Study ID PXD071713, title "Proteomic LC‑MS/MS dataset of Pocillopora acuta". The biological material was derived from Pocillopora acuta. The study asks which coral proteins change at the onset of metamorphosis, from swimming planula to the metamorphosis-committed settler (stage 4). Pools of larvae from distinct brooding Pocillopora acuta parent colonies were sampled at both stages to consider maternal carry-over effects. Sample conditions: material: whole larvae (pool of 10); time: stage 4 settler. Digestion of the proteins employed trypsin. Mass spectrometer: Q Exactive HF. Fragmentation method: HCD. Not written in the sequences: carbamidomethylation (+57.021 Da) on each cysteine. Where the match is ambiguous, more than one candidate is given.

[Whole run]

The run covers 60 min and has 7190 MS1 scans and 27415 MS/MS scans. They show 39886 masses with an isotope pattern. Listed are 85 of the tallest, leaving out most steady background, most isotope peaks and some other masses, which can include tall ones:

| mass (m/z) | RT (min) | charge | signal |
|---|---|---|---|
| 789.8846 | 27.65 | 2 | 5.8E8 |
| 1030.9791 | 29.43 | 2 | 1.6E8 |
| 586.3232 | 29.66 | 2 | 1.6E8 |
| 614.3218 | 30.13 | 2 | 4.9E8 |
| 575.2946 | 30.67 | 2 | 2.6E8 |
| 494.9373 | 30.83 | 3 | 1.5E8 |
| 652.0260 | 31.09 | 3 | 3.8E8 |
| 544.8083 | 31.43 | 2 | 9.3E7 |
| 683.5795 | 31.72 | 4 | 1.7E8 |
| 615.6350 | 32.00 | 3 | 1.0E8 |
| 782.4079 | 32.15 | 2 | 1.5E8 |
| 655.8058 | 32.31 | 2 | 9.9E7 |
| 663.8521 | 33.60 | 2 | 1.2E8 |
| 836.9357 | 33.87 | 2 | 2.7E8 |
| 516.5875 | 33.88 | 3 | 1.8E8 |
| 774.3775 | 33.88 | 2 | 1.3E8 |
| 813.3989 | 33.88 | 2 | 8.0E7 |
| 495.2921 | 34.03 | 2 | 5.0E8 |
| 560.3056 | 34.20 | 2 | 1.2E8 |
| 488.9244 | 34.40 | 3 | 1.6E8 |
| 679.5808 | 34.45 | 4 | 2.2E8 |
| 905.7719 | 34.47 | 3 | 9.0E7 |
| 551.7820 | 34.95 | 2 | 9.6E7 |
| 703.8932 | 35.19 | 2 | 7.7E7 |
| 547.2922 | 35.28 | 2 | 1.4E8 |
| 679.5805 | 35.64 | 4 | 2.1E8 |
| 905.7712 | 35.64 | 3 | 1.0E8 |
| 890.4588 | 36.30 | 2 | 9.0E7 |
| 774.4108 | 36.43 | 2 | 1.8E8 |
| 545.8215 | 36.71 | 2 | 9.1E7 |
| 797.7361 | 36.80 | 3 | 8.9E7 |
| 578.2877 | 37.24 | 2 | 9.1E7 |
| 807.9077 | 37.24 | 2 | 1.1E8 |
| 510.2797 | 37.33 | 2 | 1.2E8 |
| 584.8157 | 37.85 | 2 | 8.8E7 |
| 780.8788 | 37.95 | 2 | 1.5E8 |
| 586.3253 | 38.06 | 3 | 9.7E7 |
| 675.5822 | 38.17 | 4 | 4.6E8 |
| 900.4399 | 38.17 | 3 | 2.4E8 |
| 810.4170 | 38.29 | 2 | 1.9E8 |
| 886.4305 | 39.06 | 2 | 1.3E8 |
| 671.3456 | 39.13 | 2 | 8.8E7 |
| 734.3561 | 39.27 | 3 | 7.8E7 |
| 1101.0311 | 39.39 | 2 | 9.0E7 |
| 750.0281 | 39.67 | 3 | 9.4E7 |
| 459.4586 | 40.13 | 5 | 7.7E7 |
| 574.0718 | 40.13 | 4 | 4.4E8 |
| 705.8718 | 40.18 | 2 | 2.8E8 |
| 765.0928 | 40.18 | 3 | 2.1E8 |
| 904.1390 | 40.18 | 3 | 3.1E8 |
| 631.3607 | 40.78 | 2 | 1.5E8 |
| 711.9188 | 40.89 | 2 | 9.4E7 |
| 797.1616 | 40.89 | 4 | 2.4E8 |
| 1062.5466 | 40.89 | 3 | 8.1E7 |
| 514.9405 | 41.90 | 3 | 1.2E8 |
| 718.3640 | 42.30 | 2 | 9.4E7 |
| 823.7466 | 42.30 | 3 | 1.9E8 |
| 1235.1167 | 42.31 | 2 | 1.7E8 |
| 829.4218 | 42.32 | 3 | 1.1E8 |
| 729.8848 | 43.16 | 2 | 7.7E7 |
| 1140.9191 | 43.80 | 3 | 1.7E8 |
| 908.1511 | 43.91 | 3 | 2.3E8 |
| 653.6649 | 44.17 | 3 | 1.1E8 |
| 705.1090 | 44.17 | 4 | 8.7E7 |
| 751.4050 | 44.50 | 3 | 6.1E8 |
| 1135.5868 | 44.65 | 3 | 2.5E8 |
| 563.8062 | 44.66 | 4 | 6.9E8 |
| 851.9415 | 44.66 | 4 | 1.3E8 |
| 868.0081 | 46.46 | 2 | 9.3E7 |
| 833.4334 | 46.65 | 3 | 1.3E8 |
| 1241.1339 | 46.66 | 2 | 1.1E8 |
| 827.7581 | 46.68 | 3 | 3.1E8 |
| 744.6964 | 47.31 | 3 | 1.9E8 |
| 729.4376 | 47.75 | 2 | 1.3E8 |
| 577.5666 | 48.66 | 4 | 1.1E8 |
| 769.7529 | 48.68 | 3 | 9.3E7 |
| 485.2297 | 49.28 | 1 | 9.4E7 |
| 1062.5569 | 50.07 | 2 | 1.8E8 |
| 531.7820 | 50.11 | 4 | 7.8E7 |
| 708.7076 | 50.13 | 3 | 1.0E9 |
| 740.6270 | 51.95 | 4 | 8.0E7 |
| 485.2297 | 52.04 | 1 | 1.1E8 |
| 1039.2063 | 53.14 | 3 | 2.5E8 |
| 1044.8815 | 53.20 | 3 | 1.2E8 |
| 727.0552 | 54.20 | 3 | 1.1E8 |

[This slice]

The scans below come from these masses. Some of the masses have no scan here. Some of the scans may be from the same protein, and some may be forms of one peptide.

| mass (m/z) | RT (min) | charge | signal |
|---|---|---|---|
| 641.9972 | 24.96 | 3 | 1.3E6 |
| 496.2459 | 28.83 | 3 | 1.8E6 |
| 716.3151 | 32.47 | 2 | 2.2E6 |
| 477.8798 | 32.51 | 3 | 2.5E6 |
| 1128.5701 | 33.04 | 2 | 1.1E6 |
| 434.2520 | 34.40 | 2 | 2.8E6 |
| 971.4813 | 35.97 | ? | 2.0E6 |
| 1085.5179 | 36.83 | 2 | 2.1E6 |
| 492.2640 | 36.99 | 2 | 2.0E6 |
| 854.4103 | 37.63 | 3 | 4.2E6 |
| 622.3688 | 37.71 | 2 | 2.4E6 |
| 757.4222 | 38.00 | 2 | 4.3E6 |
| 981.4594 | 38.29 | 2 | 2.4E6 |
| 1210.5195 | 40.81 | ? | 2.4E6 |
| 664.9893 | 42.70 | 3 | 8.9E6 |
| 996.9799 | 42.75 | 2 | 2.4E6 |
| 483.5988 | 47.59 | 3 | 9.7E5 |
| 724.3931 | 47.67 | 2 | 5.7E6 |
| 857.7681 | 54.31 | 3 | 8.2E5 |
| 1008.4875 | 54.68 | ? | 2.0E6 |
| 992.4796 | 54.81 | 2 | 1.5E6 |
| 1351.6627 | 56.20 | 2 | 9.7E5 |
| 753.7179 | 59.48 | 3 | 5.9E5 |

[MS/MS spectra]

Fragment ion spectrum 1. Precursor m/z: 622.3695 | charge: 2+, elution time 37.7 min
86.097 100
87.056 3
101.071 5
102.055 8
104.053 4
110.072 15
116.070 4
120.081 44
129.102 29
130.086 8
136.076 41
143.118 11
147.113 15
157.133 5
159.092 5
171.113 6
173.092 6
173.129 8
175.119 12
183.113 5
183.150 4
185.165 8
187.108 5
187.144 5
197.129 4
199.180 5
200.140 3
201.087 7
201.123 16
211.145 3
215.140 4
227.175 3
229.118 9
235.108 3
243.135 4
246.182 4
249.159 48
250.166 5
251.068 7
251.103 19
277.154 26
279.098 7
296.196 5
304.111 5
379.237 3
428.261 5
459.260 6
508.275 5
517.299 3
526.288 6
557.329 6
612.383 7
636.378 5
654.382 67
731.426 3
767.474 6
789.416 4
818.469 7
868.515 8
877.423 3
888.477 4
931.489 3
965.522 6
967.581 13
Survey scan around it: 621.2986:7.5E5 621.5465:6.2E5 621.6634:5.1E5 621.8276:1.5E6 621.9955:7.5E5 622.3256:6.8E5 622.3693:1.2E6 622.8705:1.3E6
Peak annotations: 147.113 is y1, 557.329 is y5, 654.382 is y6, 868.515 is y8, 967.581 is y9, 277.154 is b2, 129.102 is y1-18, 130.086 is y1-17, 459.260 is b4-18, 249.159 is a2, 173.092 is internal-AE-28, 173.129 is internal-VT-28, 183.113 is internal-VT-18, 183.150 is internal-IP-28, 187.144 is internal-TI-28, 197.129 is internal-TI-18, 201.087 is internal-AE, 201.123 is internal-VT, 211.145 is internal-IP, 215.140 is internal-TI, 379.237 is internal-PPLA, 508.275 is internal-PPLAE, 86.097 is imm L/I, 102.055 is imm E, 136.076 is imm Y
Rank 1: YIVTIPPLAEK [99%]
From: Luciferin 4-monooxygenase (pdam_00002888, A0A3M6U8R7, Pocillopora damicornis)

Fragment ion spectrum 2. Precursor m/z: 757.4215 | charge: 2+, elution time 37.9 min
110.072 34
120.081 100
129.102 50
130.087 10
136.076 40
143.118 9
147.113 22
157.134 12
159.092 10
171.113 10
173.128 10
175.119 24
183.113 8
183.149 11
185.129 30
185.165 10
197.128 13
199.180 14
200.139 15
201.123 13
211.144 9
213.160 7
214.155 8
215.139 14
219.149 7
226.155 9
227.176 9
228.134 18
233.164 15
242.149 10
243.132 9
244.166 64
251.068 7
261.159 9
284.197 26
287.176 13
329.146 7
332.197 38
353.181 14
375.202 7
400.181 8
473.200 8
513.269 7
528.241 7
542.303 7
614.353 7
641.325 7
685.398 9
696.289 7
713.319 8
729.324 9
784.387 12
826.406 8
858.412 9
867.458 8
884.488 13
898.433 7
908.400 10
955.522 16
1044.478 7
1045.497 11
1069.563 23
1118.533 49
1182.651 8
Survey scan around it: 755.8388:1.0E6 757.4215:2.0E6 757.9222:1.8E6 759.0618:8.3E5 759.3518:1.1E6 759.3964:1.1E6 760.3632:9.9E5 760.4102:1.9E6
Peak annotations: 147.113 is y1, 244.166 is y2, 614.353 is y6, 884.488 is y9, 955.522 is y10, 1069.563 is y11, 1182.651 is y12, 185.129 is b2, 332.197 is b3, 129.102 is y1-18, 130.087 is y1-17, 226.155 is y2-18, 867.458 is y9-17, 542.303 is b5-17, 157.134 is a2, 329.146 is internal-AAAD, 375.202 is internal-FLN, 120.081 is imm F
Rank 1: LAFLNAQAAADAIPK [99%]
From: Glycerol-3-phosphate dehydrogenase (pdam_00013696, A0A3M6UK65, Pocillopora damicornis)

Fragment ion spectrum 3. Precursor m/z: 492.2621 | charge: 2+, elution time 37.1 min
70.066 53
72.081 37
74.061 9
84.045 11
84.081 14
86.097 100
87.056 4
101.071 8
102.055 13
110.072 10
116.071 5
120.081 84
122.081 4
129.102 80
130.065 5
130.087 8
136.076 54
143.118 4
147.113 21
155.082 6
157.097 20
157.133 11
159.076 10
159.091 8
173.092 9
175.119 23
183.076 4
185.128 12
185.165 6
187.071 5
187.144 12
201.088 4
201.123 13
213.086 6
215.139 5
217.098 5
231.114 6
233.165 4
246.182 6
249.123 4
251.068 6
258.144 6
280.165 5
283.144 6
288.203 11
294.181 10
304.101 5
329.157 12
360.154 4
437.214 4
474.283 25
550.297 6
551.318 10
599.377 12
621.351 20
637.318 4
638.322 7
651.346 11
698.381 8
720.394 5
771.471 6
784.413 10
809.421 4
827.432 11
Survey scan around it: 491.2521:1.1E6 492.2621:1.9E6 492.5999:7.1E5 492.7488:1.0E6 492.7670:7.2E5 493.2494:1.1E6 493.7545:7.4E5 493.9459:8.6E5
Peak annotations: 147.113 is y1, 294.181 is y2, 551.318 is y5, 698.381 is y6, 827.432 is y7, 157.097 is b2, 130.087 is y1-17, 809.421 is y7-18, 129.102 is a2, 258.144 is a3, 201.123 is internal-SL, 72.081 is imm V, 84.045 is imm E-18, 84.081 is imm K-17, 86.097 is imm L/I, 102.055 is imm E, 120.081 is imm F
Rank 1: GVEFGSLFK [99%]
From: AP-1 complex subunit gamma (pdam_00004802, A0A3M6U9S4, Pocillopora damicornis)

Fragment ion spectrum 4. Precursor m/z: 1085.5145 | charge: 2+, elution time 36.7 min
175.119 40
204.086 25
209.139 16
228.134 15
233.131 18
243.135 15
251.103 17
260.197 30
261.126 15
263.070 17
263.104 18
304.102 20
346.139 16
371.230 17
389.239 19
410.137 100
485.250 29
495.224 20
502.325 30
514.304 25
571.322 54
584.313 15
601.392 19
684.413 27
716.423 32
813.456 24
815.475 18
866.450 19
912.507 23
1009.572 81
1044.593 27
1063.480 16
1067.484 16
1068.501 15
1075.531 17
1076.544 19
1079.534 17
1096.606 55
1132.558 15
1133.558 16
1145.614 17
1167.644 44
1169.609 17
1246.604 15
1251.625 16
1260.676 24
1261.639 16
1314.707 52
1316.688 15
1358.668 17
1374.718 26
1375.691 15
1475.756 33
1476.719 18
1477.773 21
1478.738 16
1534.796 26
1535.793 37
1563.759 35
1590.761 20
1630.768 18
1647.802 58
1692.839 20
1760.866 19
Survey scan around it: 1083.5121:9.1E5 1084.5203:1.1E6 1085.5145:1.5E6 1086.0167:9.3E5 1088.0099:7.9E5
Peak annotations: 260.197 is y2, 389.239 is y3, 502.325 is y4, 601.392 is y5, 716.423 is y6, 815.475 is y7, 1044.593 is y9, 1260.676 is y11, 1374.718 is y12, 1475.756 is y13, 1590.761 is y14, 1647.802 is y15, 1760.866 is y16, 263.104 is b2, 410.137 is b3, 371.230 is y3-18, 1630.768 is y15-17, 346.139 is b3-64
Rank 1: FDM[+15.9949]IGDTNDTTQVDVLEIK [99%]
From: Uncharacterized protein (pdam_00008881, A0A3M6TJW0, Pocillopora damicornis)

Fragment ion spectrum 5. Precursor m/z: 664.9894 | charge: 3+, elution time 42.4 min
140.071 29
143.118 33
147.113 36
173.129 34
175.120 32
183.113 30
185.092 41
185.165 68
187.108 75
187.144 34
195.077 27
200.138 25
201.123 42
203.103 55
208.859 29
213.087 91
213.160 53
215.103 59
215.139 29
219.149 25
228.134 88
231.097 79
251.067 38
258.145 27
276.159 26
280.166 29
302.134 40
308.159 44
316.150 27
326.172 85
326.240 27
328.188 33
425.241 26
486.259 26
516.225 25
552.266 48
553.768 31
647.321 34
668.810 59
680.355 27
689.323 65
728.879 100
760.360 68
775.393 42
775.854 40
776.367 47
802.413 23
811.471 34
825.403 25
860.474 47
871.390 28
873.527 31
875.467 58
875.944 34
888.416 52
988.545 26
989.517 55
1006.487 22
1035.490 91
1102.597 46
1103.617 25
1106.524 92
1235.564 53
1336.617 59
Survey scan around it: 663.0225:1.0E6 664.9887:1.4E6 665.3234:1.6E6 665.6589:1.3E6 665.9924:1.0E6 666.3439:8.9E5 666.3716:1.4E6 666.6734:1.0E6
Peak annotations: 147.113 is y1, 276.159 is y2, 203.103 is y3^2+, 552.266 is y4, 689.323 is y5, 760.360 is y6, 888.416 is y7, 1035.490 is y8, 1106.524 is y9, 553.768 is y9^2+, 1235.564 is y10, 1336.617 is y11, 668.810 is y11^2+, 775.854 is y13^2+, 825.403 is y14^2+, 231.097 is b2, 258.145 is y2-18, 871.390 is y7-17, 213.087 is b2-18, 326.172 is b3-18, 425.241 is b4-18, 173.129 is internal-VT-28, 183.113 is internal-VT-18, 185.165 is internal-LV-28, 187.108 is internal-VD-28, 187.144 is internal-TL-28, 201.123 is internal-VT, 213.160 is internal-LV, 215.103 is internal-VD, 215.139 is internal-TL, 302.134 is internal-TEA, 316.150 is internal-DVT, 328.188 is internal-LVD
Rank 1: ETLVDVTEAFQAHFEEK [99%]
From: Uncharacterized protein (pdam_00008881, A0A3M6TJW0, Pocillopora damicornis)

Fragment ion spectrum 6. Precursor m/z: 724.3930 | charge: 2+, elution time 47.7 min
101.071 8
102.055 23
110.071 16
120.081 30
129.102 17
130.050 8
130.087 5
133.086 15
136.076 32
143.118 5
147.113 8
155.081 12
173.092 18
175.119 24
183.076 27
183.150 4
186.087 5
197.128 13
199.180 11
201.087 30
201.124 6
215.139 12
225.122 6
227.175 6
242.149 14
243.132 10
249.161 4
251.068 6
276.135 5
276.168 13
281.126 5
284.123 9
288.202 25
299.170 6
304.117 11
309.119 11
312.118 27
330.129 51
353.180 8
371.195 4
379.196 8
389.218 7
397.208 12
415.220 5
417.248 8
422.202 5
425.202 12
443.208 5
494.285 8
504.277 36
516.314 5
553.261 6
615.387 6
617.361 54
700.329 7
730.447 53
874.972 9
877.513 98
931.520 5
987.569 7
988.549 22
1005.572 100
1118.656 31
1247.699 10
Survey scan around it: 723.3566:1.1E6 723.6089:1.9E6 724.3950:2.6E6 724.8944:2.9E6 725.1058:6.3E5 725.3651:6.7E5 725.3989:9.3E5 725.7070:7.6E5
Peak annotations: 175.119 is y1, 288.202 is y2, 417.248 is y3, 504.277 is y4, 617.361 is y5, 730.447 is y6, 877.513 is y7, 1005.572 is y8, 1118.656 is y9, 1247.699 is y10, 201.087 is b2, 330.129 is b3, 987.569 is y8-18, 988.549 is y8-17, 494.285 is y8-18^2+, 183.076 is b2-18, 312.118 is b3-18, 425.202 is b4-18, 553.261 is b5-18, 700.329 is b6-18, 102.055 is a1, 173.092 is a2, 199.180 is internal-IL-28, 201.124 is internal-LS, 215.139 is internal-EI-28, 225.122 is internal-EI-18, 227.175 is internal-IL, 242.149 is internal-IQ, 243.132 is internal-EI, 276.135 is internal-QF, 353.180 is internal-EIQ-18, 371.195 is internal-EIQ, 389.218 is internal-IQF, 101.071 is imm Q, 120.081 is imm F
Rank 1: EAEIQFILSEIR [99%]
From: Glycerol-3-phosphate dehydrogenase (pdam_00013696, A0A3M6UK65, Pocillopora damicornis)

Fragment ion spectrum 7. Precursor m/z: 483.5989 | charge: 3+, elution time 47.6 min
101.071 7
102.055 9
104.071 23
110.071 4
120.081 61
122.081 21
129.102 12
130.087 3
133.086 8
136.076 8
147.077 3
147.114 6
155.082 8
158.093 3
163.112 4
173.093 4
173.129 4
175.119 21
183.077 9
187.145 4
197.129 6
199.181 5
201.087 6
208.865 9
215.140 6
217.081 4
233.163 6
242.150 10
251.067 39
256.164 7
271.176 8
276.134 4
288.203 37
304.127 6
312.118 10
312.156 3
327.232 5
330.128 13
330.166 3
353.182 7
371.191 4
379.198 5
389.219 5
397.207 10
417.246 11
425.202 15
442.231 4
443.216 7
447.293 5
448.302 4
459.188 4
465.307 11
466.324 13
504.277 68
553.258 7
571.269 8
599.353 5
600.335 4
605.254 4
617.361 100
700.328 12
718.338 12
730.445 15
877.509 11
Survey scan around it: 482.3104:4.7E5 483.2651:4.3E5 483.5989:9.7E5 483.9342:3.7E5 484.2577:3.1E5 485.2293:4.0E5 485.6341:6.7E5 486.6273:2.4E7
Peak annotations: 175.119 is y1, 288.203 is y2, 417.246 is y3, 504.277 is y4, 617.361 is y5, 730.445 is y6, 877.509 is y7, 201.087 is b2, 330.128 is b3, 443.216 is b4, 571.269 is b5, 718.338 is b6, 158.093 is y1-17, 271.176 is y2-17, 599.353 is y5-18, 600.335 is y5-17, 183.077 is b2-18, 312.118 is b3-18, 425.202 is b4-18, 553.258 is b5-18, 700.328 is b6-18, 102.055 is a1, 173.093 is a2, 217.081 is internal-SE, 242.150 is internal-IQ, 276.134 is internal-QF, 312.156 is internal-LSE-18, 330.166 is internal-LSE, 353.182 is internal-EIQ-18, 371.191 is internal-EIQ, 389.219 is internal-IQF, 442.231 is internal-AEIQ, 101.071 is imm Q, 120.081 is imm F
Rank 1: EAEIQFILSEIR with an M+1 precursor [99%]
From: Glycerol-3-phosphate dehydrogenase (pdam_00013696, A0A3M6UK65, Pocillopora damicornis)

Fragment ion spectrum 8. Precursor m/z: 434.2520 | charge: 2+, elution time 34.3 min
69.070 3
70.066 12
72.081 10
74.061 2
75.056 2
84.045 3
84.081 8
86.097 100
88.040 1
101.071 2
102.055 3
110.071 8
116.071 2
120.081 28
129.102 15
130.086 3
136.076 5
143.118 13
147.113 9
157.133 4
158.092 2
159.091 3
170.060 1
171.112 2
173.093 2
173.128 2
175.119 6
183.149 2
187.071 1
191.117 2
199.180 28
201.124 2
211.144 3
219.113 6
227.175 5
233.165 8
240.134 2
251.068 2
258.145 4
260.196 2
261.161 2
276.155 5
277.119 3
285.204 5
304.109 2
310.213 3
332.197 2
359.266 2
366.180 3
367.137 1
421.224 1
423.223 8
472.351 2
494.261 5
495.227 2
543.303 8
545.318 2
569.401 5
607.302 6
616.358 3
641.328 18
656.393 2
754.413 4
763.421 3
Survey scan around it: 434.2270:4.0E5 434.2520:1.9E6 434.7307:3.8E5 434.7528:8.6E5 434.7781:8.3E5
Peak annotations: 147.113 is y1, 276.155 is y2, 423.223 is y3, 494.261 is y4, 641.328 is y5, 754.413 is y6, 227.175 is b2, 129.102 is y1-18, 130.086 is y1-17, 258.145 is y2-18, 199.180 is a2, 191.117 is internal-FA-28, 219.113 is internal-FA, 233.165 is internal-IF-28, 261.161 is internal-IF, 277.119 is internal-FE, 332.197 is internal-IFA, 366.180 is internal-FAF, 495.227 is internal-FAFE, 84.045 is imm E-18, 84.081 is imm K-17, 86.097 is imm L/I, 102.055 is imm E, 120.081 is imm F
Rank 1: IIFAFEK [99%]
From: AP-1 complex subunit gamma (pdam_00004802, A0A3M6U9S4, Pocillopora damicornis)

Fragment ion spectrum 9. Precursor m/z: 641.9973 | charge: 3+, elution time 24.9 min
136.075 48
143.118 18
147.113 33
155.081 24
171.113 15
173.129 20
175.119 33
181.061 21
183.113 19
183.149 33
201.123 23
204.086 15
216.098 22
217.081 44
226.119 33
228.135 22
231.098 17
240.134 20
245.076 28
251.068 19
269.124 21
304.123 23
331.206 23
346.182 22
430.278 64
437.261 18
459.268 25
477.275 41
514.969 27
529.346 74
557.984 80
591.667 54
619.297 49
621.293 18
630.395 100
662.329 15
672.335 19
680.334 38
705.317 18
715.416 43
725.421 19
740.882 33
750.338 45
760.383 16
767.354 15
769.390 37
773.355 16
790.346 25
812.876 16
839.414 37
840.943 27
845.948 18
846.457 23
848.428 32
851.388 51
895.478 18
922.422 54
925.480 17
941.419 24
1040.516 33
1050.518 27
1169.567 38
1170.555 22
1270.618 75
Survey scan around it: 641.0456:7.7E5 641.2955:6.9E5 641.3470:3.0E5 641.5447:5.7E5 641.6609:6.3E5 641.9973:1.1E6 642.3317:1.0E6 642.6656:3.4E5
Peak annotations: 147.113 is y1, 725.421 is y6, 1040.516 is y9, 1169.567 is y10, 1270.618 is y11, 740.882 is y13^2+, 769.390 is y14^2+, 848.428 is y16^2+, 228.135 is b3, 760.383 is y14-18^2+, 839.414 is y16-18^2+, 216.098 is internal-SAG, 226.119 is internal-AGP, 136.075 is imm Y
Rank 1: GAVSAGPITEDEATSYVKK with an M+1 precursor [90%]
From: Cyclic nucleotide-binding domain-containing protein (pdam_00010058, A0A3M6TSZ4, Pocillopora damicornis)

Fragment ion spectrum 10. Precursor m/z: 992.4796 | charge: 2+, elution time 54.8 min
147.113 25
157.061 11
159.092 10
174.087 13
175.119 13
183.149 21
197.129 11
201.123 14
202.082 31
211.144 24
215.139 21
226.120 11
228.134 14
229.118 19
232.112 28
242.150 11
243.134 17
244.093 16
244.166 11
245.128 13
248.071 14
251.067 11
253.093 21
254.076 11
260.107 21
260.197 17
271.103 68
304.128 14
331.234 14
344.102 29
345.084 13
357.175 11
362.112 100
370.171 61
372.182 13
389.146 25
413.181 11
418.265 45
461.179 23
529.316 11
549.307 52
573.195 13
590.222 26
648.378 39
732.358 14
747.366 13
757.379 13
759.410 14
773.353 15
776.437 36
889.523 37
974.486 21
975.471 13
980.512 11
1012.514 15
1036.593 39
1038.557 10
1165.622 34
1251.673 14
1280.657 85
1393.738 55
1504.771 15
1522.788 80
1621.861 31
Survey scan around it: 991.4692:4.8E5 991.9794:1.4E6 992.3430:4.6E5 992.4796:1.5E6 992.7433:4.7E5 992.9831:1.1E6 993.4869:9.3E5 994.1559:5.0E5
Peak annotations: 147.113 is y1, 260.197 is y2, 331.234 is y3, 418.265 is y4, 549.307 is y5, 648.378 is y6, 776.437 is y7, 889.523 is y8, 1036.593 is y9, 1165.622 is y10, 1280.657 is y11, 1393.738 is y12, 1522.788 is y13, 1621.861 is y14, 202.082 is b2, 362.112 is b3, 461.179 is b4, 590.222 is b5, 759.410 is y7-17, 1504.771 is y13-18, 344.102 is b3-18, 345.084 is b3-17, 573.195 is b5-17, 174.087 is a2, 201.123 is internal-VE-28, 215.139 is internal-EL-28, 228.134 is internal-QV, 229.118 is internal-VE, 232.112 is internal-CV-28, 242.150 is internal-LQ, 243.134 is internal-EL, 248.071 is internal-SC, 260.107 is internal-CV, 389.146 is internal-CVE
Rank 1: NSCVELDEFLQVMSAIK with an M+1 precursor [99%]
From: Glycerol-3-phosphate dehydrogenase (pdam_00013696, A0A3M6UK65, Pocillopora damicornis)

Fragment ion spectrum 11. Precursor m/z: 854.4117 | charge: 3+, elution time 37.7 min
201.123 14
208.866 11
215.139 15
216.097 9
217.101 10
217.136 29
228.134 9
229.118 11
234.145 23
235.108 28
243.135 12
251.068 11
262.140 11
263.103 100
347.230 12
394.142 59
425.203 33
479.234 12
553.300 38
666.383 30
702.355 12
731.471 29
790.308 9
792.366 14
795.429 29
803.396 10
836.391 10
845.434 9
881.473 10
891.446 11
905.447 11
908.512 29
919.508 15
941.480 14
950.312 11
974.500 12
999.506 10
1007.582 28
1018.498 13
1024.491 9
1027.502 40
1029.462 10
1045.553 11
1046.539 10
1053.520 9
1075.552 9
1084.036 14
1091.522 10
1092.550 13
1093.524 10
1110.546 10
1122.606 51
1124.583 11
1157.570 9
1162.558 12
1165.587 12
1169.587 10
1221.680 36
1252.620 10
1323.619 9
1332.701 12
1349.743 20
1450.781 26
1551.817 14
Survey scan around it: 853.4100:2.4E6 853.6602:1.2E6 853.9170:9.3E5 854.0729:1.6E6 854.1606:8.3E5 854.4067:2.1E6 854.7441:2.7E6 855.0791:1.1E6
Peak annotations: 262.140 is y2, 425.203 is y3, 553.300 is y4, 666.383 is y5, 795.429 is y6, 908.512 is y7, 1007.582 is y8, 1122.606 is y9, 1221.680 is y10, 1349.743 is y11, 1450.781 is y12, 1551.817 is y13, 941.480 is y16^2+, 1027.502 is y18^2+, 1084.036 is y19^2+, 263.103 is b2, 394.142 is b3, 1332.701 is y11-17, 1018.498 is y18-18^2+, 235.108 is a2, 215.139 is internal-LE-28, 216.097 is internal-TN, 228.134 is internal-QV, 243.135 is internal-LE
Rank 1: FDMIGDTNDTTQVDVLEIKYDK with an M+1 precursor [99%]
From: Uncharacterized protein (pdam_00008881, A0A3M6TJW0, Pocillopora damicornis)

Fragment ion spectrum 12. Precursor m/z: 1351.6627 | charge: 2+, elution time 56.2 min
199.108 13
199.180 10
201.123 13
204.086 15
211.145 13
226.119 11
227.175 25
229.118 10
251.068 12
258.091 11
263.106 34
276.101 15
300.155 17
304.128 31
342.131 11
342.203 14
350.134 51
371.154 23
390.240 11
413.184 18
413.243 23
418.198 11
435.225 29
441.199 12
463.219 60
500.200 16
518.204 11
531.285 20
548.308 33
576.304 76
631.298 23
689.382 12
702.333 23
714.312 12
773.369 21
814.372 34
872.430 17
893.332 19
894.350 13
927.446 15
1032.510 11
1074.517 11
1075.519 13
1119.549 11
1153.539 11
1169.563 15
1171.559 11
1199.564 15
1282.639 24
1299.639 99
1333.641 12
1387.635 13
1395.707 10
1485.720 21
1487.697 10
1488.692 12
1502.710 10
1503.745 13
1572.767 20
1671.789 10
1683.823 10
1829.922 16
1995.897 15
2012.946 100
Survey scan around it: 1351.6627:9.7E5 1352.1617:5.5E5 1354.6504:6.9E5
Peak annotations: 814.372 is y6, 927.446 is y7, 1074.517 is y8, 1299.639 is y10, 1485.720 is y11, 1572.767 is y12, 1671.789 is y13, 2012.946 is y16, 350.134 is b3, 463.219 is b4, 576.304 is b5, 689.382 is b6, 1995.897 is y16-17, 435.225 is a4, 548.308 is a5, 300.155 is internal-ADI, 342.131 is internal-PED, 342.203 is internal-DIL, 441.199 is internal-PEDV, 714.312 is internal-PEDVSW, 1075.519 is y8 isotope
Rank 1: YADILIPEDVSWPQFIYQNFDK with an M+1 precursor [99%]
From: Luciferin 4-monooxygenase (pdam_00002888, A0A3M6U8R7, Pocillopora damicornis)

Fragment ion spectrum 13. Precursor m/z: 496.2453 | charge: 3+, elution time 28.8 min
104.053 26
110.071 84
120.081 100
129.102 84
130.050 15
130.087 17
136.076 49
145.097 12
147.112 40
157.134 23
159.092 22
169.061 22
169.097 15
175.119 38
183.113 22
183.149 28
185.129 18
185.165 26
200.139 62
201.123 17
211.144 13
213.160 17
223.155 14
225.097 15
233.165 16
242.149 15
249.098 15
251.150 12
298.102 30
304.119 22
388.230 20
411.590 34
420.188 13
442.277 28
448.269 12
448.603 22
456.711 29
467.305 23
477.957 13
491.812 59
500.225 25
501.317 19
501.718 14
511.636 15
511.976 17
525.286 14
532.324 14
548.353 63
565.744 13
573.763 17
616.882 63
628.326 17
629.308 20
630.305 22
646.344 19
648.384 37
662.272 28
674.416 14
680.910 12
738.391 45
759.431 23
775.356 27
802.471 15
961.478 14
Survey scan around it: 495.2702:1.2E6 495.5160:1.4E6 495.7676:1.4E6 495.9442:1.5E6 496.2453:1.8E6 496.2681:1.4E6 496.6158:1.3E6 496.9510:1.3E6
Peak annotations: 175.119 is y1, 662.272 is y5, 775.356 is y6, 456.711 is y7^2+, 500.225 is y8^2+, 573.763 is y9^2+, 630.305 is y10^2+, 200.139 is a2, 110.071 is imm H, 120.081 is imm F
Rank 1: NILFSHLDENER [99%]
From: Cyclic nucleotide-binding domain-containing protein (pdam_00010058, A0A3M6TSZ4, Pocillopora damicornis)

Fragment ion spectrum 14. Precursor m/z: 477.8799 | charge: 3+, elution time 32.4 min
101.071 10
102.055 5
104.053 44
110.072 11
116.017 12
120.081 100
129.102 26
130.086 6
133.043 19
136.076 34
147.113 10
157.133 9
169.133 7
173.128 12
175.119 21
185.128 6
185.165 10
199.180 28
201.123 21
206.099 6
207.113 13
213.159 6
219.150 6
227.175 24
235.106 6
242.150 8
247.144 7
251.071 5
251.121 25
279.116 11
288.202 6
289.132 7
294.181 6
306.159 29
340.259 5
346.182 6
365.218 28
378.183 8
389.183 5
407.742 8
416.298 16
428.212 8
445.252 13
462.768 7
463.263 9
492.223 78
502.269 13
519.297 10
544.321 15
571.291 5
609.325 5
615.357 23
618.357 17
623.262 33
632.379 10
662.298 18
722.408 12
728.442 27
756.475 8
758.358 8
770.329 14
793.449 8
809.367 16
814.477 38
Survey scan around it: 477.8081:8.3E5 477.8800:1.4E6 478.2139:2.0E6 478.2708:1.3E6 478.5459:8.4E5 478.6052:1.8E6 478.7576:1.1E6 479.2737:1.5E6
Peak annotations: 175.119 is y1, 306.159 is y2, 492.223 is y4, 623.262 is y5, 770.329 is y6, 389.183 is b3, 502.269 is b4, 662.298 is b5, 809.367 is b6, 289.132 is y2-17, 102.055 is imm E, 104.053 is imm M, 120.081 is imm F, 133.043 is imm C(cam)
Rank 1: KMELCFMGEMR [99%]
From: Uncharacterized protein (pdam_00008881, A0A3M6TJW0, Pocillopora damicornis)
Looks chimeric with: MFVLQPVSDIRK (3+, m/z 478.27): 147.113 is y1, 279.116 is b2, 378.183 is b3, 416.298 is y3, 618.357 is y5, 814.477 is y7

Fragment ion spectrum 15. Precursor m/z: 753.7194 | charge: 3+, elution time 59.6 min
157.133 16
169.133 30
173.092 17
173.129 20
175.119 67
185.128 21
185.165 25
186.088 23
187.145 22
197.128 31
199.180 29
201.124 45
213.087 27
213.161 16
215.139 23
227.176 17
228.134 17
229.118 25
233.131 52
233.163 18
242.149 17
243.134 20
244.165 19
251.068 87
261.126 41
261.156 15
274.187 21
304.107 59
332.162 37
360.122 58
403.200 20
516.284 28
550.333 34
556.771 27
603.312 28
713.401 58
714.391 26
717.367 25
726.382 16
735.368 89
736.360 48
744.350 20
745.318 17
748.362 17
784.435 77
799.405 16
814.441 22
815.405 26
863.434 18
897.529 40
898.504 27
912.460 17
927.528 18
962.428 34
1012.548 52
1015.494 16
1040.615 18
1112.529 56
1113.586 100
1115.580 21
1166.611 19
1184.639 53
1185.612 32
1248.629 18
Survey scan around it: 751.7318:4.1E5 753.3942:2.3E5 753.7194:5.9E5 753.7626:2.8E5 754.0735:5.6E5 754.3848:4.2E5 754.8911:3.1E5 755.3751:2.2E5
Peak annotations: 175.119 is y1, 274.187 is y2, 550.333 is y4, 713.401 is y5, 784.435 is y6, 897.529 is y7, 1012.548 is y8, 1113.586 is y9, 1184.639 is y10, 261.126 is b2, 332.162 is b3, 403.200 is b4, 516.284 is b5, 603.312 is b6, 815.405 is b8, 962.428 is b9, 1166.611 is y10-18, 863.434 is y15-18^2+, 197.128 is b2-64, 233.131 is a2, 360.122 is internal-PDM[+15.9949]
Rank 1: M[+15.9949]LAALSPDM[+15.9949]LATDLAYYLVR [99%]
From: Argininosuccinate lyase (pdam_00001312, A0A3M6TKN7, Pocillopora damicornis)

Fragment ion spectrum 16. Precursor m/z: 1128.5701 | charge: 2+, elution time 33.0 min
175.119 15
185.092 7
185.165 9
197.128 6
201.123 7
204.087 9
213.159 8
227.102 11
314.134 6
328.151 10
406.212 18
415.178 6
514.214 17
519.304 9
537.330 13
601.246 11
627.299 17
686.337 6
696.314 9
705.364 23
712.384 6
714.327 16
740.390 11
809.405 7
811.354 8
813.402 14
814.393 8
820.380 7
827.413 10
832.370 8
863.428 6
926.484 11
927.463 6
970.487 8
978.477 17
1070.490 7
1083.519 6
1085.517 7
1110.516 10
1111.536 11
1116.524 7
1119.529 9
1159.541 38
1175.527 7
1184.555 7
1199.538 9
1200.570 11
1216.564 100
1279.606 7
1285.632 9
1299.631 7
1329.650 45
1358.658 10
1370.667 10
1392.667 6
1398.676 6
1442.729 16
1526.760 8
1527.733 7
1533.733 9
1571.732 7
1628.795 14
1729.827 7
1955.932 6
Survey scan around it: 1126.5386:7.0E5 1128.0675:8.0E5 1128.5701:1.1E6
Peak annotations: 406.212 is y3, 519.304 is y4, 705.364 is y6, 820.380 is y7, 1159.541 is y10, 1216.564 is y11, 1329.650 is y12, 1442.729 is y13, 1628.795 is y15, 1729.827 is y16, 1955.932 is y18, 978.477 is y18^2+, 213.159 is b2, 813.402 is b8, 926.484 is b9, 1199.538 is y11-17, 1533.733 is b15-17, 185.165 is a2, 185.092 is internal-SP, 201.123 is internal-IS, 227.102 is internal-PE, 314.134 is internal-SPE, 328.151 is internal-PET, 514.214 is internal-PETGE, 627.299 is internal-PETGEI
Rank 1: VISPETGEILGPNQDGEICVK with an M+1 precursor [99%]
From: Luciferin 4-monooxygenase (pdam_00002888, A0A3M6U8R7, Pocillopora damicornis)

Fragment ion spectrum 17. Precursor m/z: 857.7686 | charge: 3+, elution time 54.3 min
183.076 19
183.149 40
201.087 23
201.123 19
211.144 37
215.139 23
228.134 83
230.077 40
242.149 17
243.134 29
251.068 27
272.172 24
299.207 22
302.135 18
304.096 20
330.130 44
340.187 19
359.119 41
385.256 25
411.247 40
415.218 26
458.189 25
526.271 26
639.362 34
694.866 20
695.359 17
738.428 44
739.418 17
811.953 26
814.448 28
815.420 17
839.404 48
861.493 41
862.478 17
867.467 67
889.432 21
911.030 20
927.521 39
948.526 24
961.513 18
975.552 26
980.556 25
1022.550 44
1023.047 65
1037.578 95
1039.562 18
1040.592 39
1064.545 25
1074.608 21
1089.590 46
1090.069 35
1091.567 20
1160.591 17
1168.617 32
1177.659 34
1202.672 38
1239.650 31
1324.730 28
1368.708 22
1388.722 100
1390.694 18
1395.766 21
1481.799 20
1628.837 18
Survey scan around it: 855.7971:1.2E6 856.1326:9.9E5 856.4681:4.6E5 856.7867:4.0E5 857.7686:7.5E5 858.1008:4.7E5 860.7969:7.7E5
Peak annotations: 411.247 is y3, 526.271 is y4, 639.362 is y5, 738.428 is y6, 867.467 is y7, 980.556 is y8, 1037.578 is y9, 1168.617 is y10, 1239.650 is y11, 1368.708 is y12, 1481.799 is y13, 1628.837 is y14, 1064.545 is y19^2+, 201.087 is b2, 330.130 is b3, 183.076 is b2-18, 302.135 is a3
Rank 1: EAEIADANKFLEAMGLEVLDHVR with an M+1 precursor [99%]
From: Glycerol-3-phosphate dehydrogenase (pdam_00013696, A0A3M6UK65, Pocillopora damicornis)

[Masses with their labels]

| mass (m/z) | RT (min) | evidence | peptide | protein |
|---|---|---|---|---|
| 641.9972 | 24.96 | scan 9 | GAVSAGPITEDEATSYVKK with an M+1 precursor | Cyclic nucleotide-binding domain-containing protein (A0A3M6TSZ4) |
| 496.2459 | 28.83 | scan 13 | NILFSHLDENER | Cyclic nucleotide-binding domain-containing protein (A0A3M6TSZ4) |
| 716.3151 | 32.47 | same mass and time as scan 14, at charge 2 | KMELCFMGEMR | Uncharacterized protein (A0A3M6TJW0) |
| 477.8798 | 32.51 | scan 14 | KMELCFMGEMR | Uncharacterized protein (A0A3M6TJW0) |
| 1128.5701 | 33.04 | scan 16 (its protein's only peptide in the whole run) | VISPETGEILGPNQDGEICVK with an M+1 precursor | Luciferin 4-monooxygenase (A0A3M6U8R7) (rests on one peptide) |
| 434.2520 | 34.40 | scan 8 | IIFAFEK | AP-1 complex subunit gamma (A0A3M6U9S4) |
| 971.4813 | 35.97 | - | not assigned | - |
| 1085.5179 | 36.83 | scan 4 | FDM[+15.9949]IGDTNDTTQVDVLEIK | Uncharacterized protein (A0A3M6TJW0) |
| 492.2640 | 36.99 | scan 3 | GVEFGSLFK | AP-1 complex subunit gamma (A0A3M6U9S4) |
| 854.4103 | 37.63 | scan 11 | FDMIGDTNDTTQVDVLEIKYDK with an M+1 precursor | Uncharacterized protein (A0A3M6TJW0) |
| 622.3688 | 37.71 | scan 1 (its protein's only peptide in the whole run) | YIVTIPPLAEK | Luciferin 4-monooxygenase (A0A3M6U8R7) (rests on one peptide) |
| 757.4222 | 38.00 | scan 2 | LAFLNAQAAADAIPK | Glycerol-3-phosphate dehydrogenase (A0A3M6UK65) |
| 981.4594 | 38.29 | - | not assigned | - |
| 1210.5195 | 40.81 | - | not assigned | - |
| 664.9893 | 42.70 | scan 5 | ETLVDVTEAFQAHFEEK | Uncharacterized protein (A0A3M6TJW0) |
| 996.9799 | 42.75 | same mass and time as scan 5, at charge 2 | ETLVDVTEAFQAHFEEK | Uncharacterized protein (A0A3M6TJW0) |
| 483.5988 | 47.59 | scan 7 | EAEIQFILSEIR with an M+1 precursor | Glycerol-3-phosphate dehydrogenase (A0A3M6UK65) |
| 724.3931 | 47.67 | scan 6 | EAEIQFILSEIR | Glycerol-3-phosphate dehydrogenase (A0A3M6UK65) |
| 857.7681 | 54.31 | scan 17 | EAEIADANKFLEAMGLEVLDHVR with an M+1 precursor | Glycerol-3-phosphate dehydrogenase (A0A3M6UK65) |
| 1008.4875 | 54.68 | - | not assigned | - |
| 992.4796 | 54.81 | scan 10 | NSCVELDEFLQVMSAIK with an M+1 precursor | Glycerol-3-phosphate dehydrogenase (A0A3M6UK65) |
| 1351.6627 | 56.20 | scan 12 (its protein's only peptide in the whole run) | YADILIPEDVSWPQFIYQNFDK with an M+1 precursor | Luciferin 4-monooxygenase (A0A3M6U8R7) (rests on one peptide) |
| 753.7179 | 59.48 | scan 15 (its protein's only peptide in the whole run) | M[+15.9949]LAALSPDM[+15.9949]LATDLAYYLVR | Argininosuccinate lyase (A0A3M6TKN7) (rests on one peptide) |

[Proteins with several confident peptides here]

- Scans 1, 12 and 16: 3 peptides of Luciferin 4-monooxygenase (pdam_00002888, A0A3M6U8R7, Pocillopora damicornis). These scans cover residues 7-28, 118-128 and 357-377 of its 516 residues.
- Scans 2, 6, 7, 10 and 17: 4 peptides of Glycerol-3-phosphate dehydrogenase (pdam_00013696, A0A3M6UK65, Pocillopora damicornis). These scans cover residues 374-385, 564-578, 595-617 and 679-695 of its 728 residues.
- Scans 3 and 8: 2 peptides of AP-1 complex subunit gamma (pdam_00004802, A0A3M6U9S4, Pocillopora damicornis). These scans cover residues 533-541 and 710-716 of its 814 residues.
- Scans 4, 5, 11 and 14: 4 peptides of Uncharacterized protein (pdam_00008881, A0A3M6TJW0, Pocillopora damicornis). These scans cover residues 144-171 and 181-202 of its 245 residues.
- Scans 9 and 13: 2 peptides of Cyclic nucleotide-binding domain-containing protein (pdam_00010058, A0A3M6TSZ4, Pocillopora damicornis). These scans cover residues 90-108 and 127-138 of its 373 residues.